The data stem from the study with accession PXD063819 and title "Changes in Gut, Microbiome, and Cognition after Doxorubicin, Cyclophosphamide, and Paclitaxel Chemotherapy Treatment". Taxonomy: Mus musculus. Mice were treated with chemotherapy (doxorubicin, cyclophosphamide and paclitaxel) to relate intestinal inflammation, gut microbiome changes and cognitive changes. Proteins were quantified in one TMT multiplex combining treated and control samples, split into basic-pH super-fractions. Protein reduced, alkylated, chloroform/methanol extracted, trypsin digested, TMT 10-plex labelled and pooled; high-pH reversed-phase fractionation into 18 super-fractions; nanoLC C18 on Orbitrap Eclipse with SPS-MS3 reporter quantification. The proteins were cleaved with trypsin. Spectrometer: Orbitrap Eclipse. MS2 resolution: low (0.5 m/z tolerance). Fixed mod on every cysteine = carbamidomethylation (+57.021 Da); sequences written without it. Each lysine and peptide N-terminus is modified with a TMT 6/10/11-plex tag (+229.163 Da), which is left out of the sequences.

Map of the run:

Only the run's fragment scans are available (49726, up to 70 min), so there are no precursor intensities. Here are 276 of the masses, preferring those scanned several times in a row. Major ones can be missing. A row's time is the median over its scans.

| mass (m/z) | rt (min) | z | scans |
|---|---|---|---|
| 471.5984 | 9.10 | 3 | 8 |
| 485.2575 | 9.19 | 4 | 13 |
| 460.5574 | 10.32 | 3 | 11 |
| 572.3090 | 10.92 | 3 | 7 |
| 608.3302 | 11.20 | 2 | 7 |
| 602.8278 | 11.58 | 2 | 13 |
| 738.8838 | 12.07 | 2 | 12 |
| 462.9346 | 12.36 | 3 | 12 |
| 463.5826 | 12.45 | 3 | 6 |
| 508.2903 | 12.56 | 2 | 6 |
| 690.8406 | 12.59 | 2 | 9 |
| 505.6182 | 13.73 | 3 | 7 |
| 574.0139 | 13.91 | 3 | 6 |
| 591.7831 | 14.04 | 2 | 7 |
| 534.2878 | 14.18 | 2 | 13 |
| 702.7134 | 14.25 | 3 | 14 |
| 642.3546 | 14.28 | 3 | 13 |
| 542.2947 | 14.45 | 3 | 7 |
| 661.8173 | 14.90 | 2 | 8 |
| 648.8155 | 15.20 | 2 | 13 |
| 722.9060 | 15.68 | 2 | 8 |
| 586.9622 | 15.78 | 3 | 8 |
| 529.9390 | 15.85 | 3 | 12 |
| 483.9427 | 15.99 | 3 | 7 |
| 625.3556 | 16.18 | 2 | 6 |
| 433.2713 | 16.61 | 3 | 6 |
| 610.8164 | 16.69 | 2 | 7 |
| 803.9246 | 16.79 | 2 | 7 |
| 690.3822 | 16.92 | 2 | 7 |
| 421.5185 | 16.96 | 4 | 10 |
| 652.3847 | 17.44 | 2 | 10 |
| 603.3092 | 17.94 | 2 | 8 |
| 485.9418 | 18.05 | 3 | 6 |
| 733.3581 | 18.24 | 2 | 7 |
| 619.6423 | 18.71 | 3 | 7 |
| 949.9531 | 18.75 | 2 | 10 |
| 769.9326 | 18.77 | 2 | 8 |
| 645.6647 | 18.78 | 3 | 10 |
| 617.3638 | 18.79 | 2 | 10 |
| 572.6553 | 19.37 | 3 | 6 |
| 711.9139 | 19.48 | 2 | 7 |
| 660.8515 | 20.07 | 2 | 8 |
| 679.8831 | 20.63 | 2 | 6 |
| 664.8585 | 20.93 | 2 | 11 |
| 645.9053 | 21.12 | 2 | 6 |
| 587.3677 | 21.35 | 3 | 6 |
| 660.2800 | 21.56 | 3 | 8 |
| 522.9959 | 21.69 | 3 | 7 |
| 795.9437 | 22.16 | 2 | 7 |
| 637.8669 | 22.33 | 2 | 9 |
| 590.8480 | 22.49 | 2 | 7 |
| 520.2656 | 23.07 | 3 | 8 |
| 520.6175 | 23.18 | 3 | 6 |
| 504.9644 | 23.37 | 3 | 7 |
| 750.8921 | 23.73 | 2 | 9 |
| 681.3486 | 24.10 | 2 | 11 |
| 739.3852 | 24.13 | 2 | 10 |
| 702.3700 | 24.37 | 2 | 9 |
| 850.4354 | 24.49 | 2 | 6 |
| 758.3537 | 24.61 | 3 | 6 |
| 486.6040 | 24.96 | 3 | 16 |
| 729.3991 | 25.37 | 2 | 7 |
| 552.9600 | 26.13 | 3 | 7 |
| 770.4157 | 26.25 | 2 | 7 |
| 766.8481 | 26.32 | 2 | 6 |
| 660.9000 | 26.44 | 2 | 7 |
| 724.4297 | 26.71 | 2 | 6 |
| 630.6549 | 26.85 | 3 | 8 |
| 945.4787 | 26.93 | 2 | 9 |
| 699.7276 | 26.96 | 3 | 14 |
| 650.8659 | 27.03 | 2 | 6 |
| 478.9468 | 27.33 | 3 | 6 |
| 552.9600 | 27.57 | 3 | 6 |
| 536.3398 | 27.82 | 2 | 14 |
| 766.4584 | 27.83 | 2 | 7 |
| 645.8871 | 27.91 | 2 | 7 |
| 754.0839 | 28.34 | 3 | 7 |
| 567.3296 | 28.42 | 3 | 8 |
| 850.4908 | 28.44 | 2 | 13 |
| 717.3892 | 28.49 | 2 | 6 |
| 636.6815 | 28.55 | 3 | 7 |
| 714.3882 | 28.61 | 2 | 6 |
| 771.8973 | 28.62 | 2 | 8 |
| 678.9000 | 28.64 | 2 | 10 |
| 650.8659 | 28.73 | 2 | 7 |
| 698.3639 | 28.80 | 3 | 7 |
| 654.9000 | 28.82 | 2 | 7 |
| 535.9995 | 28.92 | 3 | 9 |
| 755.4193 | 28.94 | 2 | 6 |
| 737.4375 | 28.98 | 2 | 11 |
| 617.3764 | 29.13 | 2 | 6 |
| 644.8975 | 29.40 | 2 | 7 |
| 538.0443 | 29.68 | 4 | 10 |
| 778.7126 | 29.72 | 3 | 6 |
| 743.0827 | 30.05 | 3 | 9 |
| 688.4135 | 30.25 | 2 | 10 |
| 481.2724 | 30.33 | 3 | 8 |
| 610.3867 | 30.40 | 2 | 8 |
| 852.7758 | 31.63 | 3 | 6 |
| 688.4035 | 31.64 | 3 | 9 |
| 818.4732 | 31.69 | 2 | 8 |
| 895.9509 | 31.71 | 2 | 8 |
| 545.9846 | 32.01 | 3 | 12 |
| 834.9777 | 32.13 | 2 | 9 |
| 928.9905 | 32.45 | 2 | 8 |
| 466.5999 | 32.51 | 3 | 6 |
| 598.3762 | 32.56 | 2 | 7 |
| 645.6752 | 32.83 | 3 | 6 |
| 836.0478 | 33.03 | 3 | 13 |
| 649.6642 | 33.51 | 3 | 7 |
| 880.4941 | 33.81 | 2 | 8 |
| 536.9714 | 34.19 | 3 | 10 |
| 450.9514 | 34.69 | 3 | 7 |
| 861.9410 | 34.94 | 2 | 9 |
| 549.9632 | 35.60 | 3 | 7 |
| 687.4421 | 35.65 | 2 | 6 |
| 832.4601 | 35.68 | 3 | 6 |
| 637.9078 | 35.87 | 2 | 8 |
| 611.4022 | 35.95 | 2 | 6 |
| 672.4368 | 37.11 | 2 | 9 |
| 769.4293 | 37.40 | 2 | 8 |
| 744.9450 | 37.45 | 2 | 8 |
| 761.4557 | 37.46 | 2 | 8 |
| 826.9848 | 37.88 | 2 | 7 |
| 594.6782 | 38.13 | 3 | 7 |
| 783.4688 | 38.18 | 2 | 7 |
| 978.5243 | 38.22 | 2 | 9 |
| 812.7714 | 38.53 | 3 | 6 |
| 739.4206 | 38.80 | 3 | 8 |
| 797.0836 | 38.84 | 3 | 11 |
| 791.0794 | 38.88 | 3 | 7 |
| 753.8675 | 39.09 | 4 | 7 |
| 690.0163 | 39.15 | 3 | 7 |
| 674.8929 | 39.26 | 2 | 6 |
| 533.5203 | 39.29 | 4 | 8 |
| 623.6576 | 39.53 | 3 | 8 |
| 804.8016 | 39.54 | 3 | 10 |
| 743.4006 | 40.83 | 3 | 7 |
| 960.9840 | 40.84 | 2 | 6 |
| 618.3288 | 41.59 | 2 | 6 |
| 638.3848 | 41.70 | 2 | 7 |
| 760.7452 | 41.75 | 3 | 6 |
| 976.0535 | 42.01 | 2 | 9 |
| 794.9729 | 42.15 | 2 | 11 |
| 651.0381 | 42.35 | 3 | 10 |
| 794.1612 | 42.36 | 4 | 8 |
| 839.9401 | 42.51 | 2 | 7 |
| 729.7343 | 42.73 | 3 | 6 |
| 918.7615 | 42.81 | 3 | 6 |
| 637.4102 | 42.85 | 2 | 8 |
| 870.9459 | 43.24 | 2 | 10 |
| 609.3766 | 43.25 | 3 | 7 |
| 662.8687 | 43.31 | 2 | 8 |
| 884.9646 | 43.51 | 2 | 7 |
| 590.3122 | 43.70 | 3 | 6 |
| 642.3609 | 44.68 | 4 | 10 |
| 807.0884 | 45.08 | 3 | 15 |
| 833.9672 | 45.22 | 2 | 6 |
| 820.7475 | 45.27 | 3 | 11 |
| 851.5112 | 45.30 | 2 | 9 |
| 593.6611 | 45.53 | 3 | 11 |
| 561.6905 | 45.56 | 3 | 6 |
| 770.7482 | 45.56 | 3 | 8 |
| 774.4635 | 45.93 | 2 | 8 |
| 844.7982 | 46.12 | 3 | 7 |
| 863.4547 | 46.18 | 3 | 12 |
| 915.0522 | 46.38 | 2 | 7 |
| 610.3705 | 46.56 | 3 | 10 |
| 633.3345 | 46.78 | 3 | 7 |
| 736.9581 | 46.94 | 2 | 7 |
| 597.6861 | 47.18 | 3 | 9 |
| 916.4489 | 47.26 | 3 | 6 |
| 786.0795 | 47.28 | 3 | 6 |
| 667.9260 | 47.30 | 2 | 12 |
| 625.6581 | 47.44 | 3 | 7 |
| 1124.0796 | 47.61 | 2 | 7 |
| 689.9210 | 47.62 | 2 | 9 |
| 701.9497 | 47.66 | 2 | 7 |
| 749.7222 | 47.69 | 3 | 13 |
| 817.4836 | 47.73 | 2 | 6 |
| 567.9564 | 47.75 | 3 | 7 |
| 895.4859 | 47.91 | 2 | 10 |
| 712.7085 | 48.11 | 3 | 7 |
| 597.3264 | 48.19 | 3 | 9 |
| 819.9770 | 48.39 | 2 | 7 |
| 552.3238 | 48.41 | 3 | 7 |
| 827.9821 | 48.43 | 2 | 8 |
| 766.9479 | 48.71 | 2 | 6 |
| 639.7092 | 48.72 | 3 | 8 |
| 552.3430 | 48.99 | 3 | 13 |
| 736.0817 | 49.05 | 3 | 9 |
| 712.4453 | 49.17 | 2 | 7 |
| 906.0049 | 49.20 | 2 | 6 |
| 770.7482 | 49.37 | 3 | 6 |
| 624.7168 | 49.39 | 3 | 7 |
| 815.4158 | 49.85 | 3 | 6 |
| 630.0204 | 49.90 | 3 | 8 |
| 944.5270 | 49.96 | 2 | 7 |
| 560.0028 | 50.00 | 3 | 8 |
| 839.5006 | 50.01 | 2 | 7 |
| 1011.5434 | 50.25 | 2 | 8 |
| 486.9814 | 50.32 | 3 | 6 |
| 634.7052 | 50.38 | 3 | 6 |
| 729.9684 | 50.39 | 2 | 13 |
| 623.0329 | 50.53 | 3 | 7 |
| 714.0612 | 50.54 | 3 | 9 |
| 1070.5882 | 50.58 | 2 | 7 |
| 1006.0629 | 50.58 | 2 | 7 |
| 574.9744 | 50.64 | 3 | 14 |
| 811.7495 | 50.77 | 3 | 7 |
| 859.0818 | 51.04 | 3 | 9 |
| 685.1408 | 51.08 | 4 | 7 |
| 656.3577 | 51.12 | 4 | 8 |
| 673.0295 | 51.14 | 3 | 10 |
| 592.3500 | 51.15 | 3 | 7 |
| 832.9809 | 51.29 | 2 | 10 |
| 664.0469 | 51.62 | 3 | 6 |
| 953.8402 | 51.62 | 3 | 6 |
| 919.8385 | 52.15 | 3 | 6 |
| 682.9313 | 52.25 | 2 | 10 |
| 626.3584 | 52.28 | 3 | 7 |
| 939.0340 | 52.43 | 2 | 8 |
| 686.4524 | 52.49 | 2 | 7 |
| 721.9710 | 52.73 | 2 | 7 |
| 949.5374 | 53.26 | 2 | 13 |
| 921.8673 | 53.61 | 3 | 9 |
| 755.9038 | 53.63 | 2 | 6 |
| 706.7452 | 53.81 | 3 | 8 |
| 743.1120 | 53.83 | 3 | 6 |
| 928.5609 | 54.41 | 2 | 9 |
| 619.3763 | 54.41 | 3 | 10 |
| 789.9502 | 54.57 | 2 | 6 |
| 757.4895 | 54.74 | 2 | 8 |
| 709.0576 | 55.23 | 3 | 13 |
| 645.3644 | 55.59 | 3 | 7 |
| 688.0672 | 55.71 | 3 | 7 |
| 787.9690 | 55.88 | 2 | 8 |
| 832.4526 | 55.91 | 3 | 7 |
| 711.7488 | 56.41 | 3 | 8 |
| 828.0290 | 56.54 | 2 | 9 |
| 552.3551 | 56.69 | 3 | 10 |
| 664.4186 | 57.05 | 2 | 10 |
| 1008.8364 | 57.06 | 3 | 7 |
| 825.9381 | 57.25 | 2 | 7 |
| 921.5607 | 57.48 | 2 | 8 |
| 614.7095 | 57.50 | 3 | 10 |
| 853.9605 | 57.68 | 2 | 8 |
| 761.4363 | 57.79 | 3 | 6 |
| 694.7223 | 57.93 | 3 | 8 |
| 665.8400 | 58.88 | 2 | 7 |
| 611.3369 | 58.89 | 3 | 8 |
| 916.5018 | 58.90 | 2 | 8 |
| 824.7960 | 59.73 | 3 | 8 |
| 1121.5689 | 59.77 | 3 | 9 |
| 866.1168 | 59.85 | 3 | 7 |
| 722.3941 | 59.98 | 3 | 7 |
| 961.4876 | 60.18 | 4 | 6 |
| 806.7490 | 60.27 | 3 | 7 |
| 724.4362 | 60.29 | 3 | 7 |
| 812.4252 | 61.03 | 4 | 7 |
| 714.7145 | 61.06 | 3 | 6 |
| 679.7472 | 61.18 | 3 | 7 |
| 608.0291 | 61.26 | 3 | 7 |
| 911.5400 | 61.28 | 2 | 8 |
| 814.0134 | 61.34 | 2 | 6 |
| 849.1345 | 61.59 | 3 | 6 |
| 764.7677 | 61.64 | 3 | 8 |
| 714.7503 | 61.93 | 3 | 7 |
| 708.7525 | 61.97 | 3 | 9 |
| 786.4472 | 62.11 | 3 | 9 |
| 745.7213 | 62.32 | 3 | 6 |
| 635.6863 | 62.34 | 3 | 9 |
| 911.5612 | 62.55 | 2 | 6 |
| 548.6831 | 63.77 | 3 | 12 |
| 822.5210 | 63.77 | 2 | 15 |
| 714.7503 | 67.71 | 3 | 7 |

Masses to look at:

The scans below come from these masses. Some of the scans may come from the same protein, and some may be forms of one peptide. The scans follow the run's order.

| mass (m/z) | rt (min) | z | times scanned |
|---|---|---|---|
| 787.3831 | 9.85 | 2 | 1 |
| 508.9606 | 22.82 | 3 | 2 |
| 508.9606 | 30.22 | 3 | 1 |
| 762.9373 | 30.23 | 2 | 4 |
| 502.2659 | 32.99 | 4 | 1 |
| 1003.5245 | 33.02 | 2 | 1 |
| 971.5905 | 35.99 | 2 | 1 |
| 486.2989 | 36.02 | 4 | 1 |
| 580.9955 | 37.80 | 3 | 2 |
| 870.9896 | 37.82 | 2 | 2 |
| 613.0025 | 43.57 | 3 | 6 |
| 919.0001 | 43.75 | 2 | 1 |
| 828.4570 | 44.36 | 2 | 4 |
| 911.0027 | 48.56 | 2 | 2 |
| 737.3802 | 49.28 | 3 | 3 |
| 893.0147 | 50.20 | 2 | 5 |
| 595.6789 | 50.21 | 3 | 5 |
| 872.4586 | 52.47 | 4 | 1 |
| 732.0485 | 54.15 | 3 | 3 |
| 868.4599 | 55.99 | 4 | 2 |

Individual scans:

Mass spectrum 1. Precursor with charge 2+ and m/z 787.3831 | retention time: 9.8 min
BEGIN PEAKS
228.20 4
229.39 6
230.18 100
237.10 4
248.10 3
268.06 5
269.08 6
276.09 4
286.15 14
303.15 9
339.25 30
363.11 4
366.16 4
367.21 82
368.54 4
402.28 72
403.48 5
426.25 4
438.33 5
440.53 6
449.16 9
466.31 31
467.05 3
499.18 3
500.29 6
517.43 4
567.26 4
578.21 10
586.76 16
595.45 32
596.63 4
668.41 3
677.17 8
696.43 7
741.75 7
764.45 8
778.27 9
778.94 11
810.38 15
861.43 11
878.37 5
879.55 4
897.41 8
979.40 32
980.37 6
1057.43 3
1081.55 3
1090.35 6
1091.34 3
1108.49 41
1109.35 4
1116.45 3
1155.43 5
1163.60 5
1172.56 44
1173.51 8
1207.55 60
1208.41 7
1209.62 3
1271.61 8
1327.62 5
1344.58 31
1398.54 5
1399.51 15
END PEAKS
ID: HVETNSCDVQR - high
From: Villin-1 (Vil1, Q62468)
Ions assigned: 286.15 (y2-NH3) | 303.15 (y2) | 339.25 (a1) | 367.21 (b1) | 402.28 (y3) | 438.33 (a2) | 449.16 (b6(2+)) | 466.31 (b2) | 499.18 (y4-H2O) | 500.29 (y4-NH3) | 517.43 (y4) | 567.26 (a3) | 586.76 (b8(2+)) | 595.45 (b3) | 596.63 (b3 13C) | 668.41 (a4) | 696.43 (b4) | 764.45 (y6) | 778.27 (prec-H2O(2+)) | 810.38 (b5) | 861.43 (y7-NH3) | 878.37 (y7) | 897.41 (b6) | 979.40 (y8) | 980.37 (y8 13C) | 1057.43 (b7) | 1108.49 (y9) | 1109.35 (y9 13C) | 1155.43 (b8-NH3) | 1172.56 (b8) | 1173.51 (b8 13C) | 1207.55 (y10) | 1208.41 (y10 13C) | 1271.61 (b9) | 1399.51 (b10)

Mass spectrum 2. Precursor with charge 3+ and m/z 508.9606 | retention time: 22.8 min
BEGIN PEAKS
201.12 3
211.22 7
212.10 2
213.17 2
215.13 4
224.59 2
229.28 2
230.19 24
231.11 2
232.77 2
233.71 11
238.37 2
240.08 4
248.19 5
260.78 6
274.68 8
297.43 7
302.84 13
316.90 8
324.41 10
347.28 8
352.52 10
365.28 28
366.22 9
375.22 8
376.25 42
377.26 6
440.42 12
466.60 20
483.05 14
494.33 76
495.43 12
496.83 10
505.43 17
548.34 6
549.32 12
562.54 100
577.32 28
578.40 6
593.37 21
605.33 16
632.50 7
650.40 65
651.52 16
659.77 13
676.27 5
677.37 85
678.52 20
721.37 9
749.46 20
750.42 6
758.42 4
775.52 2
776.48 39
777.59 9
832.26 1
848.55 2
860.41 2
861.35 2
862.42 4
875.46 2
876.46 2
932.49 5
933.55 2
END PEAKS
ID: TYVGVVDGEK - high
From: Villin-1 (Vil1, Q62468)
Ions assigned: 375.22 (b5(2+)) | 376.25 (y1) | 377.26 (y1 13C) | 466.60 (y7(2+)) | 494.33 (b2) | 495.43 (b2 13C) | 505.43 (y2) | 562.54 (y3) | 593.37 (b3) | 650.40 (b4) | 651.52 (b4 13C) | 677.37 (y4) | 678.52 (y4 13C) | 749.46 (b5) | 750.42 (b5 13C) | 758.42 (y5-H2O) | 776.48 (y5) | 777.59 (y5 13C) | 848.55 (b6) | 875.46 (y6) | 876.46 (y6 13C) | 932.49 (y7) | 933.55 (y7 13C)

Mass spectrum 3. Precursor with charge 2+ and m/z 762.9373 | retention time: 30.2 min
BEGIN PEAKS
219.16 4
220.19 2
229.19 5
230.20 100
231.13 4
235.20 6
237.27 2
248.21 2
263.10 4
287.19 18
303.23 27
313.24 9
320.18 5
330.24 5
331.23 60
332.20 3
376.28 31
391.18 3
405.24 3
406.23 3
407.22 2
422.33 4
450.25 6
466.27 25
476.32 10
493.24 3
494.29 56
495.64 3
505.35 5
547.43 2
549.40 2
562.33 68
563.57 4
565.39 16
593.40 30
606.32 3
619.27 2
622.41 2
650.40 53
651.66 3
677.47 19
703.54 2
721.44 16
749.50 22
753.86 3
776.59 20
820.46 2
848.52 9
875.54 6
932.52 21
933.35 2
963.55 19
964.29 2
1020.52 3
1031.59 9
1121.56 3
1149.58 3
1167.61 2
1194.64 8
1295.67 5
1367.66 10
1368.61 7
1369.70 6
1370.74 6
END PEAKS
Same neutral mass as scan 2, in a different charge state, but 7 min later. Shared peaks include that scan's b6, y1, y2, y3, y4, y5, y6 and y7.
ID: TYVGVVDGEK - high
From: Villin-1 (Vil1, Q62468)
Ions assigned: 303.23 (a1) | 331.23 (b1) | 376.28 (y1) | 466.27 (a2) | 476.32 (b2-H2O) | 494.29 (b2) | 505.35 (y2) | 562.33 (y3) | 565.39 (a3) | 593.40 (b3) | 622.41 (a4) | 650.40 (b4) | 677.47 (y4) | 721.44 (a5) | 749.50 (b5) | 753.86 (prec-H2O(2+)) | 776.59 (y5) | 848.52 (b6) | 875.54 (y6) | 932.52 (y7) | 933.35 (y7 13C) | 963.55 (b7) | 1020.52 (b8) | 1031.59 (y8) | 1121.56 (a9) | 1149.58 (b9) | 1194.64 (y9)

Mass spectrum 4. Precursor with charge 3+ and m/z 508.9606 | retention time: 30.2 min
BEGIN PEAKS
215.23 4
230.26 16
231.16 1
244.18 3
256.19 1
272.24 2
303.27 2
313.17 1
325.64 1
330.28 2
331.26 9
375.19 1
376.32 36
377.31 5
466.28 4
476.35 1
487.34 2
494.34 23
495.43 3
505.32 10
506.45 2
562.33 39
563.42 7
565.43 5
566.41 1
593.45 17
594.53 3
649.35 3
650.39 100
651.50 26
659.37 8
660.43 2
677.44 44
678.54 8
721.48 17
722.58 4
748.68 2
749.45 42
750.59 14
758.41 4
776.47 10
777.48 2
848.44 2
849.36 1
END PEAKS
Same precursor as scan 2, but 7 min later. Shared peaks include scan 2's b4, b5, b6, y1, y2, y3, y4 and y5.
ID: TYVGVVDGEK - high
From: Villin-1 (Vil1, Q62468)
Ions assigned: 331.26 (b1) | 376.32 (y1) | 377.31 (y1 13C) | 466.28 (a2) | 487.34 (y2-H2O) | 494.34 (b2) | 495.43 (b2 13C) | 505.32 (y2) | 506.45 (y2 13C) | 562.33 (y3) | 563.42 (y3 13C) | 565.43 (a3) | 593.45 (b3) | 594.53 (b3 13C) | 650.39 (b4) | 651.50 (b4 13C) | 659.37 (y4-H2O) | 677.44 (y4) | 678.54 (y4 13C) | 721.48 (a5) | 749.45 (b5) | 750.59 (b5 13C) | 758.41 (y5-H2O) | 776.47 (y5) | 777.48 (y5 13C) | 848.44 (b6) | 849.36 (b6 13C)

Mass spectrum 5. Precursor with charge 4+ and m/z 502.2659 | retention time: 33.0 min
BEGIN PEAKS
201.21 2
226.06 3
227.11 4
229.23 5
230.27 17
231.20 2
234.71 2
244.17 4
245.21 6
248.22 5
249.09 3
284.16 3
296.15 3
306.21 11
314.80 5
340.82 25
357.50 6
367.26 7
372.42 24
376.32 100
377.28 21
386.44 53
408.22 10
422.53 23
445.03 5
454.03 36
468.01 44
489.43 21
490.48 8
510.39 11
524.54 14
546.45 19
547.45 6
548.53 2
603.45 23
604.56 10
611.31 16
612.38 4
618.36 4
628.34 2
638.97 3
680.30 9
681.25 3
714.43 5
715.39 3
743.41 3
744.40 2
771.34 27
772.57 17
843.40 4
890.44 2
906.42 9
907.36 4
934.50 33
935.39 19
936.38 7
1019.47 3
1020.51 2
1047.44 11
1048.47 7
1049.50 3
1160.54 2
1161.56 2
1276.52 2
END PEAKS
ID: HEDCYILDQGGLK - high
From: Villin-1 (Vil1, Q62468)
Ions assigned: 245.21 (y2(2+)) | 306.21 (b3(2+)) | 367.26 (b1) | 376.32 (y1) | 377.28 (y1 13C) | 386.44 (b4(2+)) | 468.01 (b5(2+)) | 489.43 (y2) | 490.48 (y2 13C) | 524.54 (b6(2+)) | 546.45 (y3) | 547.45 (y3 13C) | 603.45 (y4) | 604.56 (y4 13C) | 611.31 (b3) | 612.38 (b3 13C) | 618.36 (y9(2+)) | 714.43 (y5-NH3) | 743.41 (a4) | 771.34 (b4) | 906.42 (a5) | 934.50 (b5) | 935.39 (b5 13C) | 1047.44 (b6) | 1048.47 (b6 13C) | 1160.54 (b7) | 1161.56 (b7 13C)

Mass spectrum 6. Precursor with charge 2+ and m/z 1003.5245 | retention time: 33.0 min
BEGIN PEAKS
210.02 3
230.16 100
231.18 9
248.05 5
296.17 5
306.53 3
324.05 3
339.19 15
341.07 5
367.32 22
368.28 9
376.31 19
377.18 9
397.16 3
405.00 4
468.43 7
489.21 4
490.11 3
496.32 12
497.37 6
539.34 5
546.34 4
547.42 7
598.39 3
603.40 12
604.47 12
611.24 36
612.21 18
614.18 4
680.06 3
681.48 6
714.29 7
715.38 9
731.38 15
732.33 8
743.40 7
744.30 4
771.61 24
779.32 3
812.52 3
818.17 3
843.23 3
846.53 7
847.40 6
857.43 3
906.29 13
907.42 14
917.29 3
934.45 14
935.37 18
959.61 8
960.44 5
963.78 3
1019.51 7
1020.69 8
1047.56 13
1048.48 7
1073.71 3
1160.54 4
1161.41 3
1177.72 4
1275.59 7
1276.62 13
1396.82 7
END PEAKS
Same neutral mass as scan 5, at another charge and at about the same time. Recurring here: scan 5's b1, b3, b5, b6, b7, y1, y3 and y4.
ID: HEDCYILDQGGLK - high
From: Villin-1 (Vil1, Q62468)
Ions assigned: 339.19 (a1) | 367.32 (b1) | 376.31 (y1) | 468.43 (a2) | 496.32 (b2) | 546.34 (y3) | 603.40 (y4) | 611.24 (b3) | 612.21 (b3 13C) | 743.40 (a4) | 846.53 (y6) | 934.45 (b5) | 959.61 (y7) | 960.44 (y7 13C) | 1019.51 (a6) | 1047.56 (b6) | 1048.48 (b6 13C) | 1160.54 (b7) | 1161.41 (b7 13C) | 1275.59 (b8)

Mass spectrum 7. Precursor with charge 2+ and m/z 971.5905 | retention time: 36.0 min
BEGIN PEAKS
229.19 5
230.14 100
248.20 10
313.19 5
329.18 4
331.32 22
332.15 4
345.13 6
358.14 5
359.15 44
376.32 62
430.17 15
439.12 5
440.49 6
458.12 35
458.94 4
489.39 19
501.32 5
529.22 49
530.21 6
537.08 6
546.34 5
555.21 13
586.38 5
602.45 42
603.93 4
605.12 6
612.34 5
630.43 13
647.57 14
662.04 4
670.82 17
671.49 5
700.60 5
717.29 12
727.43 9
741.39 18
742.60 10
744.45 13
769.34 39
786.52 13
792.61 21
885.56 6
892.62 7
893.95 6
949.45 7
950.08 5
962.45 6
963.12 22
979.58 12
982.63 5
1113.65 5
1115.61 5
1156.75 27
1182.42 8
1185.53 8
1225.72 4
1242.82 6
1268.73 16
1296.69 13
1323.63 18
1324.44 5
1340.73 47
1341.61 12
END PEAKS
ID: EVATRPLTQDLLK - high
From: Villin-1 (Vil1, Q62468)
Ions assigned: 331.32 (a1) | 359.15 (b1) | 376.32 (y1) | 430.17 (a2) | 458.12 (b2) | 458.94 (b2 13C) | 489.39 (y2) | 501.32 (a3) | 529.22 (b3) | 530.21 (b3 13C) | 602.45 (y3) | 612.34 (b4-H2O) | 630.43 (b4) | 670.82 (b10(2+)) | 700.60 (y4-NH3) | 727.43 (b11(2+)) | 786.52 (b5) | 792.61 (y12(2+)) | 979.58 (b7-NH3) | 1156.75 (y8) | 1225.72 (b9) | 1323.63 (b10-NH3) | 1324.44 (b10-NH3 13C) | 1340.73 (b10) | 1341.61 (b10 13C)

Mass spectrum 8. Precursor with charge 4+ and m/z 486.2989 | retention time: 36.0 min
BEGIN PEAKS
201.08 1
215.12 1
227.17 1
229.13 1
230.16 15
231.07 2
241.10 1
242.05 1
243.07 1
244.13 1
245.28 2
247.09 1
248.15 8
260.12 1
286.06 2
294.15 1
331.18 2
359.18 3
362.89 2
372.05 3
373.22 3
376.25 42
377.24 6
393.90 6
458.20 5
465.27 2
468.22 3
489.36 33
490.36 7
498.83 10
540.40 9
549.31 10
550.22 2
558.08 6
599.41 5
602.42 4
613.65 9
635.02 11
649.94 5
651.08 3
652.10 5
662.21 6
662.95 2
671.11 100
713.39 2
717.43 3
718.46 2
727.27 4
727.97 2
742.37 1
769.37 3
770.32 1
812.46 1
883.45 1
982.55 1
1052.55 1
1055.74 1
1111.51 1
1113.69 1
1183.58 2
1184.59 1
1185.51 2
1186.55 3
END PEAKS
The same neutral mass as scan 7, at another charge and at about the same time. Shared peaks include scan 7's b2, b10(2+), b11(2+), y1, y2 and y3.
ID: EVATRPLTQDLLK - high
From: Villin-1 (Vil1, Q62468)
Ions assigned: 331.18 (a1) | 376.25 (y1) | 377.24 (y1 13C) | 393.90 (b5(2+)) | 458.20 (b2) | 489.36 (y2) | 490.36 (y2 13C) | 498.83 (b7(2+)) | 540.40 (b8-H2O(2+)) | 549.31 (b8(2+)) | 602.42 (y3) | 613.65 (b9(2+)) | 671.11 (b10(2+)) | 717.43 (y4) | 727.27 (b11(2+)) | 769.37 (b5-NH3) | 770.32 (b5-NH3 13C) | 883.45 (b6)

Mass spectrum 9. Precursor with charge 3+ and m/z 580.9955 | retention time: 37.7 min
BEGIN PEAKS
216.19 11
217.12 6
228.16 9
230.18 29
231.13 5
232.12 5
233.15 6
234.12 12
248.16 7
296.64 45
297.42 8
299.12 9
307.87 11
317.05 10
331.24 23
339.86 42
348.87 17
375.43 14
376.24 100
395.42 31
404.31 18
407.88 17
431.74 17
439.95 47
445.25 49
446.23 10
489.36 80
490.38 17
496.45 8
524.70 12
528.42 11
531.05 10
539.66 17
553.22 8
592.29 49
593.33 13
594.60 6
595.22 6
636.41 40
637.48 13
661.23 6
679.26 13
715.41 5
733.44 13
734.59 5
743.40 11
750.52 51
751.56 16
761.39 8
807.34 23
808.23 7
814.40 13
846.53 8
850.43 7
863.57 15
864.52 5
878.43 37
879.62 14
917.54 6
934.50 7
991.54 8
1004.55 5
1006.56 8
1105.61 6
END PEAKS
ID: SGAM(+15.99)SQALNFIK - high
From: Villin-1 (Vil1, Q62468)
Ions assigned: 296.64 (b4(2+)) | 317.05 (b1) | 376.24 (y1) | 395.42 (b6-H2O(2+)) | 404.31 (b6(2+)) | 439.95 (b7(2+)) | 445.25 (b3) | 446.23 (b3 13C) | 489.36 (y2) | 490.38 (y2 13C) | 496.45 (b8(2+)) | 553.22 (b9(2+)) | 592.29 (b4) | 593.33 (b4 13C) | 636.41 (y3) | 637.48 (y3 13C) | 661.23 (b5-H2O) | 679.26 (b5) | 733.44 (y4-NH3) | 734.59 (y4-NH3 13C) | 750.52 (y4) | 751.56 (y4 13C) | 807.34 (b6) | 808.23 (b6 13C) | 846.53 (y5-NH3) | 863.57 (y5) | 864.52 (y5 13C) | 878.43 (b7) | 879.62 (b7 13C) | 917.54 (y6-NH3) | 934.50 (y6) | 991.54 (b8) | 1105.61 (b9)

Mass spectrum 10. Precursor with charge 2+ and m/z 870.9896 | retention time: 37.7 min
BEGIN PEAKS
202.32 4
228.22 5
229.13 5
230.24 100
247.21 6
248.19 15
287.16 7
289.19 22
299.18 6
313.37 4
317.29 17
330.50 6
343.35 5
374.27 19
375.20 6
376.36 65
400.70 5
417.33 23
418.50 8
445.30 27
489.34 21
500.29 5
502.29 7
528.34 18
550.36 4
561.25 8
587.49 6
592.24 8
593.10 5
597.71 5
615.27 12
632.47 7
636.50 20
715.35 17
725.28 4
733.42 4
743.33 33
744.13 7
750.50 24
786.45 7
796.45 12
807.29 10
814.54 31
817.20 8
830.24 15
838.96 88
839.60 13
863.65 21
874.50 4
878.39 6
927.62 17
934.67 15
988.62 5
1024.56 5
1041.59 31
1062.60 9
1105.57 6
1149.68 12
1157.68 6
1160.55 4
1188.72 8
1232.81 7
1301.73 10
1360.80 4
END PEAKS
Same neutral mass as scan 9, at another charge and at about the same time. Recurring here: that scan's b7, b9, y1, y2, y3, y4, y5 and y6.
ID: SGAM(+15.99)SQALNFIK - high
From: Villin-1 (Vil1, Q62468)
Ions assigned: 289.19 (a1) | 317.29 (b1) | 374.27 (b2) | 375.20 (b2 13C) | 376.36 (y1) | 417.33 (a3) | 445.30 (b3) | 489.34 (y2) | 592.24 (b4) | 636.50 (y3) | 733.42 (y4-NH3) | 750.50 (y4) | 807.29 (b6) | 863.65 (y5) | 878.39 (b7) | 934.67 (y6) | 1062.60 (y7) | 1105.57 (b9) | 1149.68 (y8)

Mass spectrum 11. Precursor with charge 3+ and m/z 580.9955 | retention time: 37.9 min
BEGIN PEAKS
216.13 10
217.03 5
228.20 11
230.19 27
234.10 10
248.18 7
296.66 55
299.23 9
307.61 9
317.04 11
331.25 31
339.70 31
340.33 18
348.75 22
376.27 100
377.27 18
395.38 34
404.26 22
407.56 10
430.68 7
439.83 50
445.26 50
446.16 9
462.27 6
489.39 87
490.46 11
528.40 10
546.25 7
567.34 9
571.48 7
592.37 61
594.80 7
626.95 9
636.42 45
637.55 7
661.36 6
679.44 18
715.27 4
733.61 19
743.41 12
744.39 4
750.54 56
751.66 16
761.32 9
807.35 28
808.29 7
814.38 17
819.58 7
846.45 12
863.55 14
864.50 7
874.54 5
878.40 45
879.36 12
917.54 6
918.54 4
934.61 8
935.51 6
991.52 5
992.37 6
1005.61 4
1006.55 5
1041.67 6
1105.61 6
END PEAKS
The same precursor as scan 9 and at about the same time. Shared peaks include scan 9's b8, b9, y1, y2, y3, y4, y5 and y6.
ID: SGAM(+15.99)SQALNFIK - high
From: Villin-1 (Vil1, Q62468)
Ions assigned: 296.66 (b4(2+)) | 340.33 (b5(2+)) | 376.27 (y1) | 377.27 (y1 13C) | 395.38 (b6-H2O(2+)) | 404.26 (b6(2+)) | 430.68 (b7-H2O(2+)) | 439.83 (b7(2+)) | 445.26 (b3) | 446.16 (b3 13C) | 489.39 (y2) | 490.46 (y2 13C) | 592.37 (b4) | 626.95 (b10(2+)) | 636.42 (y3) | 637.55 (y3 13C) | 661.36 (b5-H2O) | 679.44 (b5) | 750.54 (y4) | 751.66 (y4 13C) | 807.35 (b6) | 808.29 (b6 13C) | 846.45 (y5-NH3) | 863.55 (y5) | 864.50 (y5 13C) | 878.40 (b7) | 879.36 (b7 13C) | 917.54 (y6-NH3) | 918.54 (y6-NH3 13C) | 934.61 (y6) | 991.52 (b8) | 1105.61 (b9)

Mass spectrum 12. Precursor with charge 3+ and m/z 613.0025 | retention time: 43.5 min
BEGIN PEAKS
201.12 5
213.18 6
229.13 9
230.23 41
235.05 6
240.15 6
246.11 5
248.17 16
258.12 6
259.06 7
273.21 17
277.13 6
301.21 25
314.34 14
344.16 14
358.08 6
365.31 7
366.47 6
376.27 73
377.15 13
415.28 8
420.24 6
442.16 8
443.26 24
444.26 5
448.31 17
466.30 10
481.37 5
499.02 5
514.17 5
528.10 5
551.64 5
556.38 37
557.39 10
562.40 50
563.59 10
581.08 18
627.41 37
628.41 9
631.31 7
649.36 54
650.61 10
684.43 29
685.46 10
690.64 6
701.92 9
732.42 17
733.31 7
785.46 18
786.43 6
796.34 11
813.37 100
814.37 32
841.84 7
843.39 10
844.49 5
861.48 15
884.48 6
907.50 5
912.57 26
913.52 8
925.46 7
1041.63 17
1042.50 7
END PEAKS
ID: NVLAGEVEM(+15.99)SWK - high
From: Villin-1 (Vil1, Q62468)
Ions assigned: 314.34 (b4(2+)) | 344.16 (b1) | 376.27 (y1) | 377.15 (y1 13C) | 415.28 (a2) | 443.26 (b2) | 444.26 (b2 13C) | 556.38 (b3) | 557.39 (b3 13C) | 562.40 (y2) | 563.59 (y2 13C) | 627.41 (b4) | 628.41 (b4 13C) | 631.31 (y3-H2O) | 649.36 (y3) | 684.43 (b5) | 685.46 (b5 13C) | 796.34 (y4) | 813.37 (b6) | 814.37 (b6 13C) | 907.50 (y5-H2O) | 912.57 (b7) | 913.52 (b7 13C) | 925.46 (y5) | 1041.63 (b8) | 1042.50 (b8 13C)

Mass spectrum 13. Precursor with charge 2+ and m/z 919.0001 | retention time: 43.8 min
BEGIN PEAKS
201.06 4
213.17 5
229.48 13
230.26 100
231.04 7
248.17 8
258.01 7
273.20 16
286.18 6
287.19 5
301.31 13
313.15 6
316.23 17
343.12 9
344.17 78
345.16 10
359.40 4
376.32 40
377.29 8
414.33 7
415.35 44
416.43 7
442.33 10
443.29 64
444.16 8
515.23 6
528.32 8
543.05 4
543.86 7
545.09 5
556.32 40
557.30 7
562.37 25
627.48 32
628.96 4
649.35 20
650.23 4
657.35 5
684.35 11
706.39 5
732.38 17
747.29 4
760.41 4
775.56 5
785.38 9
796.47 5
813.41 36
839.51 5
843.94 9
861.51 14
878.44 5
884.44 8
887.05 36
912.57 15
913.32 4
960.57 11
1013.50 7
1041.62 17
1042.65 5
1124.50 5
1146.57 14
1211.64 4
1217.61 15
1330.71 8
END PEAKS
The same neutral mass as scan 12, in a different charge state and at about the same time. Recurring here: that scan's b4, b5, b6, b7, b8, y1, y2 and y3.
ID: NVLAGEVEM(+15.99)SWK - high
From: Villin-1 (Vil1, Q62468)
Ions assigned: 316.23 (a1) | 344.17 (b1) | 359.40 (y1-NH3) | 376.32 (y1) | 377.29 (y1 13C) | 415.35 (a2) | 443.29 (b2) | 444.16 (b2 13C) | 528.32 (a3) | 556.32 (b3) | 557.30 (b3 13C) | 562.37 (y2) | 627.48 (b4) | 649.35 (y3) | 650.23 (y3 13C) | 684.35 (b5) | 813.41 (b6) | 912.57 (b7) | 1013.50 (a8) | 1041.62 (b8) | 1042.65 (b8 13C)

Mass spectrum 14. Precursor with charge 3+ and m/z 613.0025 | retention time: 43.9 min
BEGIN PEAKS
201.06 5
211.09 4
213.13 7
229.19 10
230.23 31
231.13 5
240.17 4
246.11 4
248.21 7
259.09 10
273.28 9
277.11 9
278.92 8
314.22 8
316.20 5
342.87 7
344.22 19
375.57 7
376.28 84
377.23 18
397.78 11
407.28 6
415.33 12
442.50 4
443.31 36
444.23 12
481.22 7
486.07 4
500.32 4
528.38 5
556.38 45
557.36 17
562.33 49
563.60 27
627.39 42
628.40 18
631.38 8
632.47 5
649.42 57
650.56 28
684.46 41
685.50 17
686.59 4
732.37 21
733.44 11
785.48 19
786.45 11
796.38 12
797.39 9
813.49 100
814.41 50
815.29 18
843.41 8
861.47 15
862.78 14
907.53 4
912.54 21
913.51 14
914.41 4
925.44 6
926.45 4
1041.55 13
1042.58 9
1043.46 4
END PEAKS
Same precursor as scan 12 and at about the same time. The peaks in common include scan 12's b6, b7, b8, y1, y2, y3, y4 and y5.
ID: NVLAGEVEM(+15.99)SWK - high
From: Villin-1 (Vil1, Q62468)
Ions assigned: 314.22 (b4(2+)) | 316.20 (a1) | 344.22 (b1) | 376.28 (y1) | 377.23 (y1 13C) | 407.28 (b6(2+)) | 415.33 (a2) | 443.31 (b2) | 444.23 (b2 13C) | 528.38 (a3) | 556.38 (b3) | 557.36 (b3 13C) | 562.33 (y2) | 627.39 (b4) | 628.40 (b4 13C) | 631.38 (y3-H2O) | 649.42 (y3) | 650.56 (y3 13C) | 684.46 (b5) | 685.50 (b5 13C) | 796.38 (y4) | 813.49 (b6) | 814.41 (b6 13C) | 907.53 (y5-H2O) | 912.54 (b7) | 913.51 (b7 13C) | 925.44 (y5) | 926.45 (y5 13C) | 1041.55 (b8) | 1042.58 (b8 13C)

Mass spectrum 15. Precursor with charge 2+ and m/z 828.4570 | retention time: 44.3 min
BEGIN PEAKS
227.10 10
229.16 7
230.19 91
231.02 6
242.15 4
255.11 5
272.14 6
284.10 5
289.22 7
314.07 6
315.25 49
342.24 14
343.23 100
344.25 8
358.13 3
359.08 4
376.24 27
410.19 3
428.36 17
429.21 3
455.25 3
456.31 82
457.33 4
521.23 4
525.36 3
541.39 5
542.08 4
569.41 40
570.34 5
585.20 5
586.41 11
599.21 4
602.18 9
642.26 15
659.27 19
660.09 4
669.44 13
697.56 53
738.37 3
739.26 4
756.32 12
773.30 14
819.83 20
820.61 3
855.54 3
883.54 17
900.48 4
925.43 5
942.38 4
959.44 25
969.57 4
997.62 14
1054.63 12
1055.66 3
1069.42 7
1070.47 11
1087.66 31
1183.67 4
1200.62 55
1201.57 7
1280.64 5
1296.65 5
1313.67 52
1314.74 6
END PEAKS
ID: LIIQWNGPESNR - high
From: Villin-1 (Vil1, Q62468)
Ions assigned: 272.14 (y2-NH3) | 289.22 (y2) | 315.25 (a1) | 343.23 (b1) | 358.13 (y3-H2O) | 359.08 (y3-NH3) | 376.24 (y3) | 428.36 (a2) | 456.31 (b2) | 457.33 (b2 13C) | 541.39 (a3) | 569.41 (b3) | 570.34 (b3 13C) | 585.20 (y5-NH3) | 602.18 (y5) | 642.26 (y6-NH3) | 659.27 (y6) | 660.09 (y6 13C) | 669.44 (a4) | 697.56 (b4) | 756.32 (y7-NH3) | 773.30 (y7) | 855.54 (a5) | 883.54 (b5) | 942.38 (y8-NH3) | 959.44 (y8) | 997.62 (b6) | 1054.63 (b7) | 1055.66 (b7 13C) | 1069.42 (y9-H2O) | 1070.47 (y9-NH3) | 1087.66 (y9) | 1200.62 (y10) | 1201.57 (y10 13C) | 1280.64 (b9) | 1296.65 (y11-NH3) | 1313.67 (y11) | 1314.74 (y11 13C)

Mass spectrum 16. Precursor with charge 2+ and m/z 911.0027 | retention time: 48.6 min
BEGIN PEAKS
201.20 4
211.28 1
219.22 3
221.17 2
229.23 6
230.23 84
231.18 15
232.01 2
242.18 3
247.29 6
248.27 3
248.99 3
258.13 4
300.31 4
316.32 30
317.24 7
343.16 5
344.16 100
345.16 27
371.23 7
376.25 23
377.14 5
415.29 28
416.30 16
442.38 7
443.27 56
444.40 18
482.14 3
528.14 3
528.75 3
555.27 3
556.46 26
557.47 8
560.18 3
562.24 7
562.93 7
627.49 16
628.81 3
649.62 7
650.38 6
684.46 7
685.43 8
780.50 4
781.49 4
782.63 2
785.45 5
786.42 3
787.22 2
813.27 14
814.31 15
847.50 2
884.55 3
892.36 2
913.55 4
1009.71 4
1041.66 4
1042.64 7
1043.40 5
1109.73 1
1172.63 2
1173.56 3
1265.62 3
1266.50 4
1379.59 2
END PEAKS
Compared with scan 13, the neutral mass is about 15.99 Da lighter. Shared peaks include that scan's b2, b3, b4, b5, b6, b8, y1 and y2.
ID: NVLAGEVEMSWK - high
From: Villin-1 (Vil1, Q62468)
Ions assigned: 316.32 (a1) | 344.16 (b1) | 376.25 (y1) | 377.14 (y1 13C) | 415.29 (a2) | 443.27 (b2) | 444.40 (b2 13C) | 556.46 (b3) | 557.47 (b3 13C) | 562.24 (y2) | 627.49 (b4) | 684.46 (b5) | 780.50 (y4) | 785.45 (a6) | 813.27 (b6) | 884.55 (a7) | 892.36 (y5-NH3) | 1041.66 (b8) | 1172.63 (b9) | 1265.62 (y9)

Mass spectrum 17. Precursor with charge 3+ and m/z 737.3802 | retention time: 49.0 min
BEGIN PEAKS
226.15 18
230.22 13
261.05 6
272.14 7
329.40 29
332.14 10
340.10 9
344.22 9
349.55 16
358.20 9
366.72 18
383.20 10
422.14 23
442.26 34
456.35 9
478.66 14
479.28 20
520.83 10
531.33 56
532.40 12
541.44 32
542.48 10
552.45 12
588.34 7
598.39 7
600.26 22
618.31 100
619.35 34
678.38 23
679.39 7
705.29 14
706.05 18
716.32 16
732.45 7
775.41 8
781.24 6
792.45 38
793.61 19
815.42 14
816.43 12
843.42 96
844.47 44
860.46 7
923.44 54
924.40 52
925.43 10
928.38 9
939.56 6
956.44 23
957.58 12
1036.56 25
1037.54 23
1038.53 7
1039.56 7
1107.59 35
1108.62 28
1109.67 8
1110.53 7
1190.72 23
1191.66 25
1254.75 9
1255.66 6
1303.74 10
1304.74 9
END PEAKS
ID: EGDSPQLM(+15.99)AIMNHVLGPR - high
From: Villin-1 (Vil1, Q62468)
Ions assigned: 272.14 (y2) | 358.20 (b5(2+)) | 442.26 (y4) | 531.33 (b3) | 532.40 (b3 13C) | 541.44 (y5) | 542.48 (y5 13C) | 552.45 (b8(2+)) | 600.26 (b4-H2O) | 618.31 (b4) | 619.35 (b4 13C) | 678.38 (y6) | 679.39 (y6 13C) | 775.41 (y7-NH3) | 792.45 (y7) | 793.61 (y7 13C) | 815.42 (a6) | 843.42 (b6) | 844.47 (b6 13C) | 923.44 (y8) | 939.56 (b7-NH3) | 956.44 (b7) | 957.58 (b7 13C) | 1036.56 (y9) | 1107.59 (y10) | 1108.62 (y10 13C) | 1254.75 (y11) | 1255.66 (y11 13C)

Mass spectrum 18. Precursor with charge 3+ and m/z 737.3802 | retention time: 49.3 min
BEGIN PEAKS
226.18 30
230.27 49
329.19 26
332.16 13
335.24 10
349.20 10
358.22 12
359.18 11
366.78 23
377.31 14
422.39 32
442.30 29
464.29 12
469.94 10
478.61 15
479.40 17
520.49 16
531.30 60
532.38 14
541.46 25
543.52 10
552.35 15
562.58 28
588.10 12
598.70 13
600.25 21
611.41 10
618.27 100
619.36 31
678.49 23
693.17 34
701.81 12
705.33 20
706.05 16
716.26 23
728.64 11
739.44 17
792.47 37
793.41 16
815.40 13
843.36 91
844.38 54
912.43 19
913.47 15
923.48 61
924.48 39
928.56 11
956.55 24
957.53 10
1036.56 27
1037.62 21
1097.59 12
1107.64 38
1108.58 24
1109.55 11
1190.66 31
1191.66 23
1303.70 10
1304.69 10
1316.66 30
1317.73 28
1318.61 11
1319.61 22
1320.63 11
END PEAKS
The same precursor as scan 17 and at about the same time. The peaks in common include that scan's b7, y4, y5, y6, y7, y8, y9 and y10.
ID: EGDSPQLM(+15.99)AIMNHVLGPR - high
From: Villin-1 (Vil1, Q62468)
Ions assigned: 329.19 (y3) | 422.39 (b6(2+)) | 442.30 (y4) | 531.30 (b3) | 532.38 (b3 13C) | 541.46 (y5) | 588.10 (b9(2+)) | 600.25 (b4-H2O) | 618.27 (b4) | 619.36 (b4 13C) | 678.49 (y6) | 792.47 (y7) | 793.41 (y7 13C) | 815.40 (a6) | 843.36 (b6) | 844.38 (b6 13C) | 923.48 (y8) | 924.48 (y8 13C) | 928.56 (a7) | 956.55 (b7) | 957.53 (b7 13C) | 1036.56 (y9) | 1037.62 (y9 13C) | 1107.64 (y10) | 1108.58 (y10 13C)

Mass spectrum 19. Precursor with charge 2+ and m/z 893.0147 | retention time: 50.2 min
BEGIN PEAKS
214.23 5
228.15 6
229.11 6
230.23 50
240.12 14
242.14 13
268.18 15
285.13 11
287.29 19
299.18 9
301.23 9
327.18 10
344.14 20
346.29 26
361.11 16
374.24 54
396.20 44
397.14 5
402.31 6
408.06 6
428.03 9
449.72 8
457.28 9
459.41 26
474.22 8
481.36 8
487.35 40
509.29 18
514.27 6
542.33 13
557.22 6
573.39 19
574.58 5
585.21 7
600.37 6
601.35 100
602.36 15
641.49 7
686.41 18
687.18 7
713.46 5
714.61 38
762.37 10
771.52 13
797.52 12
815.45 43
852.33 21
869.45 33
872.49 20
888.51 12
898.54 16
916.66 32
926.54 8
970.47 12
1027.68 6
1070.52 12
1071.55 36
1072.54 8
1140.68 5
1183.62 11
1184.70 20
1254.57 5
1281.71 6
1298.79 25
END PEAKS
ID: GSLNITTPGIQIWR - high
From: Villin-1 (Vil1, Q62468)
Ions assigned: 287.29 (b1) | 344.14 (y2-NH3) | 346.29 (a2) | 361.11 (y2) | 374.24 (b2) | 457.28 (y3-NH3) | 459.41 (a3) | 474.22 (y3) | 487.35 (b3) | 573.39 (a4) | 585.21 (y4-NH3) | 601.35 (b4) | 686.41 (a5) | 714.61 (b5) | 797.52 (b6-H2O) | 815.45 (b6) | 869.45 (y7) | 888.51 (a7) | 898.54 (b7-H2O) | 916.66 (b7) | 970.47 (y8) | 1070.52 (b9) | 1071.55 (y9) | 1072.54 (y9 13C) | 1183.62 (b10) | 1184.70 (y10) | 1281.71 (y11-NH3) | 1298.79 (y11)

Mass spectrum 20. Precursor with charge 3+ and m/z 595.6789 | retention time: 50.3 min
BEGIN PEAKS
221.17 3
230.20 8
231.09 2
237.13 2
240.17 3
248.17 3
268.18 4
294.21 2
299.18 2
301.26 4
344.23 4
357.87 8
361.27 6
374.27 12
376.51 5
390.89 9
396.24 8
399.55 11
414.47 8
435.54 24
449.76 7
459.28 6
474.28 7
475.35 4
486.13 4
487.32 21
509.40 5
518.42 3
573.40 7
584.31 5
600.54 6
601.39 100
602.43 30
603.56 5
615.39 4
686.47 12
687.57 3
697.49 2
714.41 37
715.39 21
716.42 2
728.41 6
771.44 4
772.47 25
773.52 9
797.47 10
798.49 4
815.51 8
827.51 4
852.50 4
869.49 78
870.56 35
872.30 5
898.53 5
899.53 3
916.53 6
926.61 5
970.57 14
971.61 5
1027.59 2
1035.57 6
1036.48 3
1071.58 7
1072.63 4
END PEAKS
The same neutral mass as scan 19, in a different charge state and at about the same time. Shared peaks include scan 19's b5, b6, b7, y2, y3, y7, y8 and y9.
ID: GSLNITTPGIQIWR - high
From: Villin-1 (Vil1, Q62468)
Ions assigned: 361.27 (y2) | 374.27 (b2) | 435.54 (y7(2+)) | 474.28 (y3) | 487.32 (b3) | 573.40 (a4) | 601.39 (b4) | 686.47 (a5) | 714.41 (b5) | 715.39 (y5) | 716.42 (y5 13C) | 772.47 (y6) | 773.52 (y6 13C) | 815.51 (b6) | 852.50 (y7-NH3) | 869.49 (y7) | 870.56 (y7 13C) | 898.53 (b7-H2O) | 916.53 (b7) | 970.57 (y8) | 971.61 (y8 13C) | 1071.58 (y9) | 1072.63 (y9 13C)

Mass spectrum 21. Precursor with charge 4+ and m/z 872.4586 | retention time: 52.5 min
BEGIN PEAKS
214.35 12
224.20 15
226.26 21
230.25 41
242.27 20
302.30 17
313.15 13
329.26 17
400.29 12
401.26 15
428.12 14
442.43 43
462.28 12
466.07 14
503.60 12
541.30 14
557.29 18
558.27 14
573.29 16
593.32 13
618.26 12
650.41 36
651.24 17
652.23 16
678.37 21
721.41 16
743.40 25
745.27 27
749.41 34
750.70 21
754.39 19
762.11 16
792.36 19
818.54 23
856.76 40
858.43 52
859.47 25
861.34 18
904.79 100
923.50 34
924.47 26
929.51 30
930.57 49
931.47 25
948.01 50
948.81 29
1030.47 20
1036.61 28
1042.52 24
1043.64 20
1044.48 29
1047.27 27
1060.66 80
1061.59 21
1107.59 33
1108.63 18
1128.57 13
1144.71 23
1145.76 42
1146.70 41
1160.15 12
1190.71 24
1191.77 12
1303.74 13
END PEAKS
Against scan 17, this peptide measures about 1276.69 Da heavier. Recurring here: that scan's y4, y5, y6, y7, y8, y9 and y10. Moved by the same mass, divided by the ion's charge: scan 17's b8(2+) to 1190.71 (b18(2+) here).
ID: TYVGVVDGEKEGDSPQLM(+15.99)AIMNHVLGPR - high
From: Villin-1 (Vil1, Q62468)
Ions assigned: 329.26 (y3) | 442.43 (y4) | 462.28 (y8(2+)) | 541.30 (y5) | 593.32 (b3) | 618.26 (y17(3+)) | 650.41 (b4) | 651.24 (b4 13C) | 678.37 (y6) | 749.41 (b5) | 792.36 (y7) | 818.54 (b11(2+)) | 904.79 (b13(2+)) | 923.50 (y8) | 948.01 (b14(2+)) | 1036.61 (y9) | 1060.66 (b16(2+)) | 1107.59 (y10) | 1108.63 (y10 13C) | 1190.71 (b18(2+))

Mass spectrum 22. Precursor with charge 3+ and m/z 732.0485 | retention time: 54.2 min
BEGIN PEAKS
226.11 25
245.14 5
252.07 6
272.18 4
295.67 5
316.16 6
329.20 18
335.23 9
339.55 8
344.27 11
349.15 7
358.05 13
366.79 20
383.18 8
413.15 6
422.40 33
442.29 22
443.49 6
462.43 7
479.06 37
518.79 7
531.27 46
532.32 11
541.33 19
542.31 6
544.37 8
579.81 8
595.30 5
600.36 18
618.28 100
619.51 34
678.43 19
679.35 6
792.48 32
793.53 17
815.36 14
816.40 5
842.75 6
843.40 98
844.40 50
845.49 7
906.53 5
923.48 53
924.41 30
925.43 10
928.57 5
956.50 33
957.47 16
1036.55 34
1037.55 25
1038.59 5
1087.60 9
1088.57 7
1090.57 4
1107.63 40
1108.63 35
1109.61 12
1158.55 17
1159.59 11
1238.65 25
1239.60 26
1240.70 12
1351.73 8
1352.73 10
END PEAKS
Relative to scan 17, this peptide measures about 16.00 Da lighter. The peaks in common include scan 17's y2, y4, y5, y6, y7, y8, y9 and y10. Moved by the same mass, divided by the ion's charge: that scan's b8(2+) to 544.37, y11 to 1238.65.
ID: EGDSPQLMAIMNHVLGPR - high
From: Villin-1 (Vil1, Q62468)
Ions assigned: 272.18 (y2) | 329.20 (y3) | 422.40 (b6(2+)) | 442.29 (y4) | 443.49 (y4 13C) | 462.43 (y8(2+)) | 518.79 (y9(2+)) | 531.27 (b3) | 532.32 (b3 13C) | 541.33 (y5) | 542.31 (y5 13C) | 544.37 (b8(2+)) | 579.81 (b9(2+)) | 600.36 (b4-H2O) | 618.28 (b4) | 678.43 (y6) | 679.35 (y6 13C) | 792.48 (y7) | 793.53 (y7 13C) | 815.36 (a6) | 843.40 (b6) | 844.40 (b6 13C) | 906.53 (y8-NH3) | 923.48 (y8) | 924.41 (y8 13C) | 928.57 (a7) | 956.50 (b7) | 957.47 (b7 13C) | 1036.55 (y9) | 1037.55 (y9 13C) | 1087.60 (b8) | 1088.57 (b8 13C) | 1090.57 (y10-NH3) | 1107.63 (y10) | 1108.63 (y10 13C) | 1158.55 (b9) | 1159.59 (b9 13C) | 1238.65 (y11) | 1351.73 (y12)

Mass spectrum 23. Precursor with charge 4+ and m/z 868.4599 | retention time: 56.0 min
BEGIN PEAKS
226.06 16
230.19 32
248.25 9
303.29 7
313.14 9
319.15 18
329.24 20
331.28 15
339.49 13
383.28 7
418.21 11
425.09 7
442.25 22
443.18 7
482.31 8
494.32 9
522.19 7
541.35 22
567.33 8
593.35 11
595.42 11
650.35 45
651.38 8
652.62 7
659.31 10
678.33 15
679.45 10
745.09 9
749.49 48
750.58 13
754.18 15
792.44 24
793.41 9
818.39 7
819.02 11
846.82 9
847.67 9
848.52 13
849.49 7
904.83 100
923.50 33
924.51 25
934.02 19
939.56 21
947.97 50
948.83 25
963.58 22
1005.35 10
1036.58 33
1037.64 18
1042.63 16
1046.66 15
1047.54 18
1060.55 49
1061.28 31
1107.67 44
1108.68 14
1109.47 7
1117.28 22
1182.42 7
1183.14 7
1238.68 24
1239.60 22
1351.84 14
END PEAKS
Compared with scan 21, the neutral mass is about 15.99 Da lighter. Recurring here: scan 21's y3, y4, y5, y6, y7, y8, y9 and y10.
ID: TYVGVVDGEKEGDSPQLMAIMNHVLGPR - high
From: Villin-1 (Vil1, Q62468)
Ions assigned: 303.29 (a1) | 329.24 (y3) | 331.28 (b1) | 442.25 (y4) | 443.18 (y4 13C) | 482.31 (b7(2+)) | 494.32 (b2) | 541.35 (y5) | 593.35 (b3) | 650.35 (b4) | 651.38 (b4 13C) | 678.33 (y6) | 749.49 (b5) | 750.58 (b5 13C) | 754.18 (b10(2+)) | 792.44 (y7) | 793.41 (y7 13C) | 818.39 (b11(2+)) | 848.52 (b6) | 849.49 (b6 13C) | 904.83 (b13(2+)) | 923.50 (y8) | 924.51 (y8 13C) | 947.97 (b14(2+)) | 963.58 (b7) | 1036.58 (y9) | 1037.64 (y9 13C) | 1060.55 (b16(2+)) | 1107.67 (y10) | 1108.68 (y10 13C) | 1117.28 (b17(2+)) | 1238.68 (y11) | 1239.60 (y11 13C) | 1351.84 (y12)

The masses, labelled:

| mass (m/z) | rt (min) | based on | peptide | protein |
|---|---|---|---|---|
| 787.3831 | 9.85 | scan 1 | HVETNSCDVQR | Vil1 |
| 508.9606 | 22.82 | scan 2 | TYVGVVDGEK | Vil1 |
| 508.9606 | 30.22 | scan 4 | TYVGVVDGEK | Vil1 |
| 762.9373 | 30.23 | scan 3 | TYVGVVDGEK | Vil1 |
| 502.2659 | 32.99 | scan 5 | HEDCYILDQGGLK | Vil1 |
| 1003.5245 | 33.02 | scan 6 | HEDCYILDQGGLK | Vil1 |
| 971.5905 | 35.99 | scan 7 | EVATRPLTQDLLK | Vil1 |
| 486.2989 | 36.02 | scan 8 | EVATRPLTQDLLK | Vil1 |
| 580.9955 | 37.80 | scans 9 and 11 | SGAM(+15.99)SQALNFIK | Vil1 |
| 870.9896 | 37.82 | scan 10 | SGAM(+15.99)SQALNFIK | Vil1 |
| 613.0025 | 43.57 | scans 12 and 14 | NVLAGEVEM(+15.99)SWK | Vil1 |
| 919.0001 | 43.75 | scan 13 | NVLAGEVEM(+15.99)SWK | Vil1 |
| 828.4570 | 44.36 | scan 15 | LIIQWNGPESNR | Vil1 |
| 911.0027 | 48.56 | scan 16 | NVLAGEVEMSWK | Vil1 |
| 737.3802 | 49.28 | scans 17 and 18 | EGDSPQLM(+15.99)AIMNHVLGPR | Vil1 |
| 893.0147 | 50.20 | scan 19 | GSLNITTPGIQIWR | Vil1 |
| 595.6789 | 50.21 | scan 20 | GSLNITTPGIQIWR | Vil1 |
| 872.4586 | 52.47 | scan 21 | TYVGVVDGEKEGDSPQLM(+15.99)AIMNHVLGPR | Vil1 |
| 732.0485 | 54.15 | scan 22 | EGDSPQLMAIMNHVLGPR | Vil1 |
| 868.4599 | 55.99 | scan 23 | TYVGVVDGEKEGDSPQLMAIMNHVLGPR | Vil1 |

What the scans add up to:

- Scans 1, 2, 3, 4, 5, 6, 7, 8, 9, 10, 11, 12, 13, 14, 15, 16, 17, 18, 19, 20, 21, 22 and 23: 10 peptides of Villin-1 (Vil1, Q62468). These scans cover residues 10-23, 128-138, 147-158, 173-184, 206-233, 269-294 and 309-320 of its 827 residues.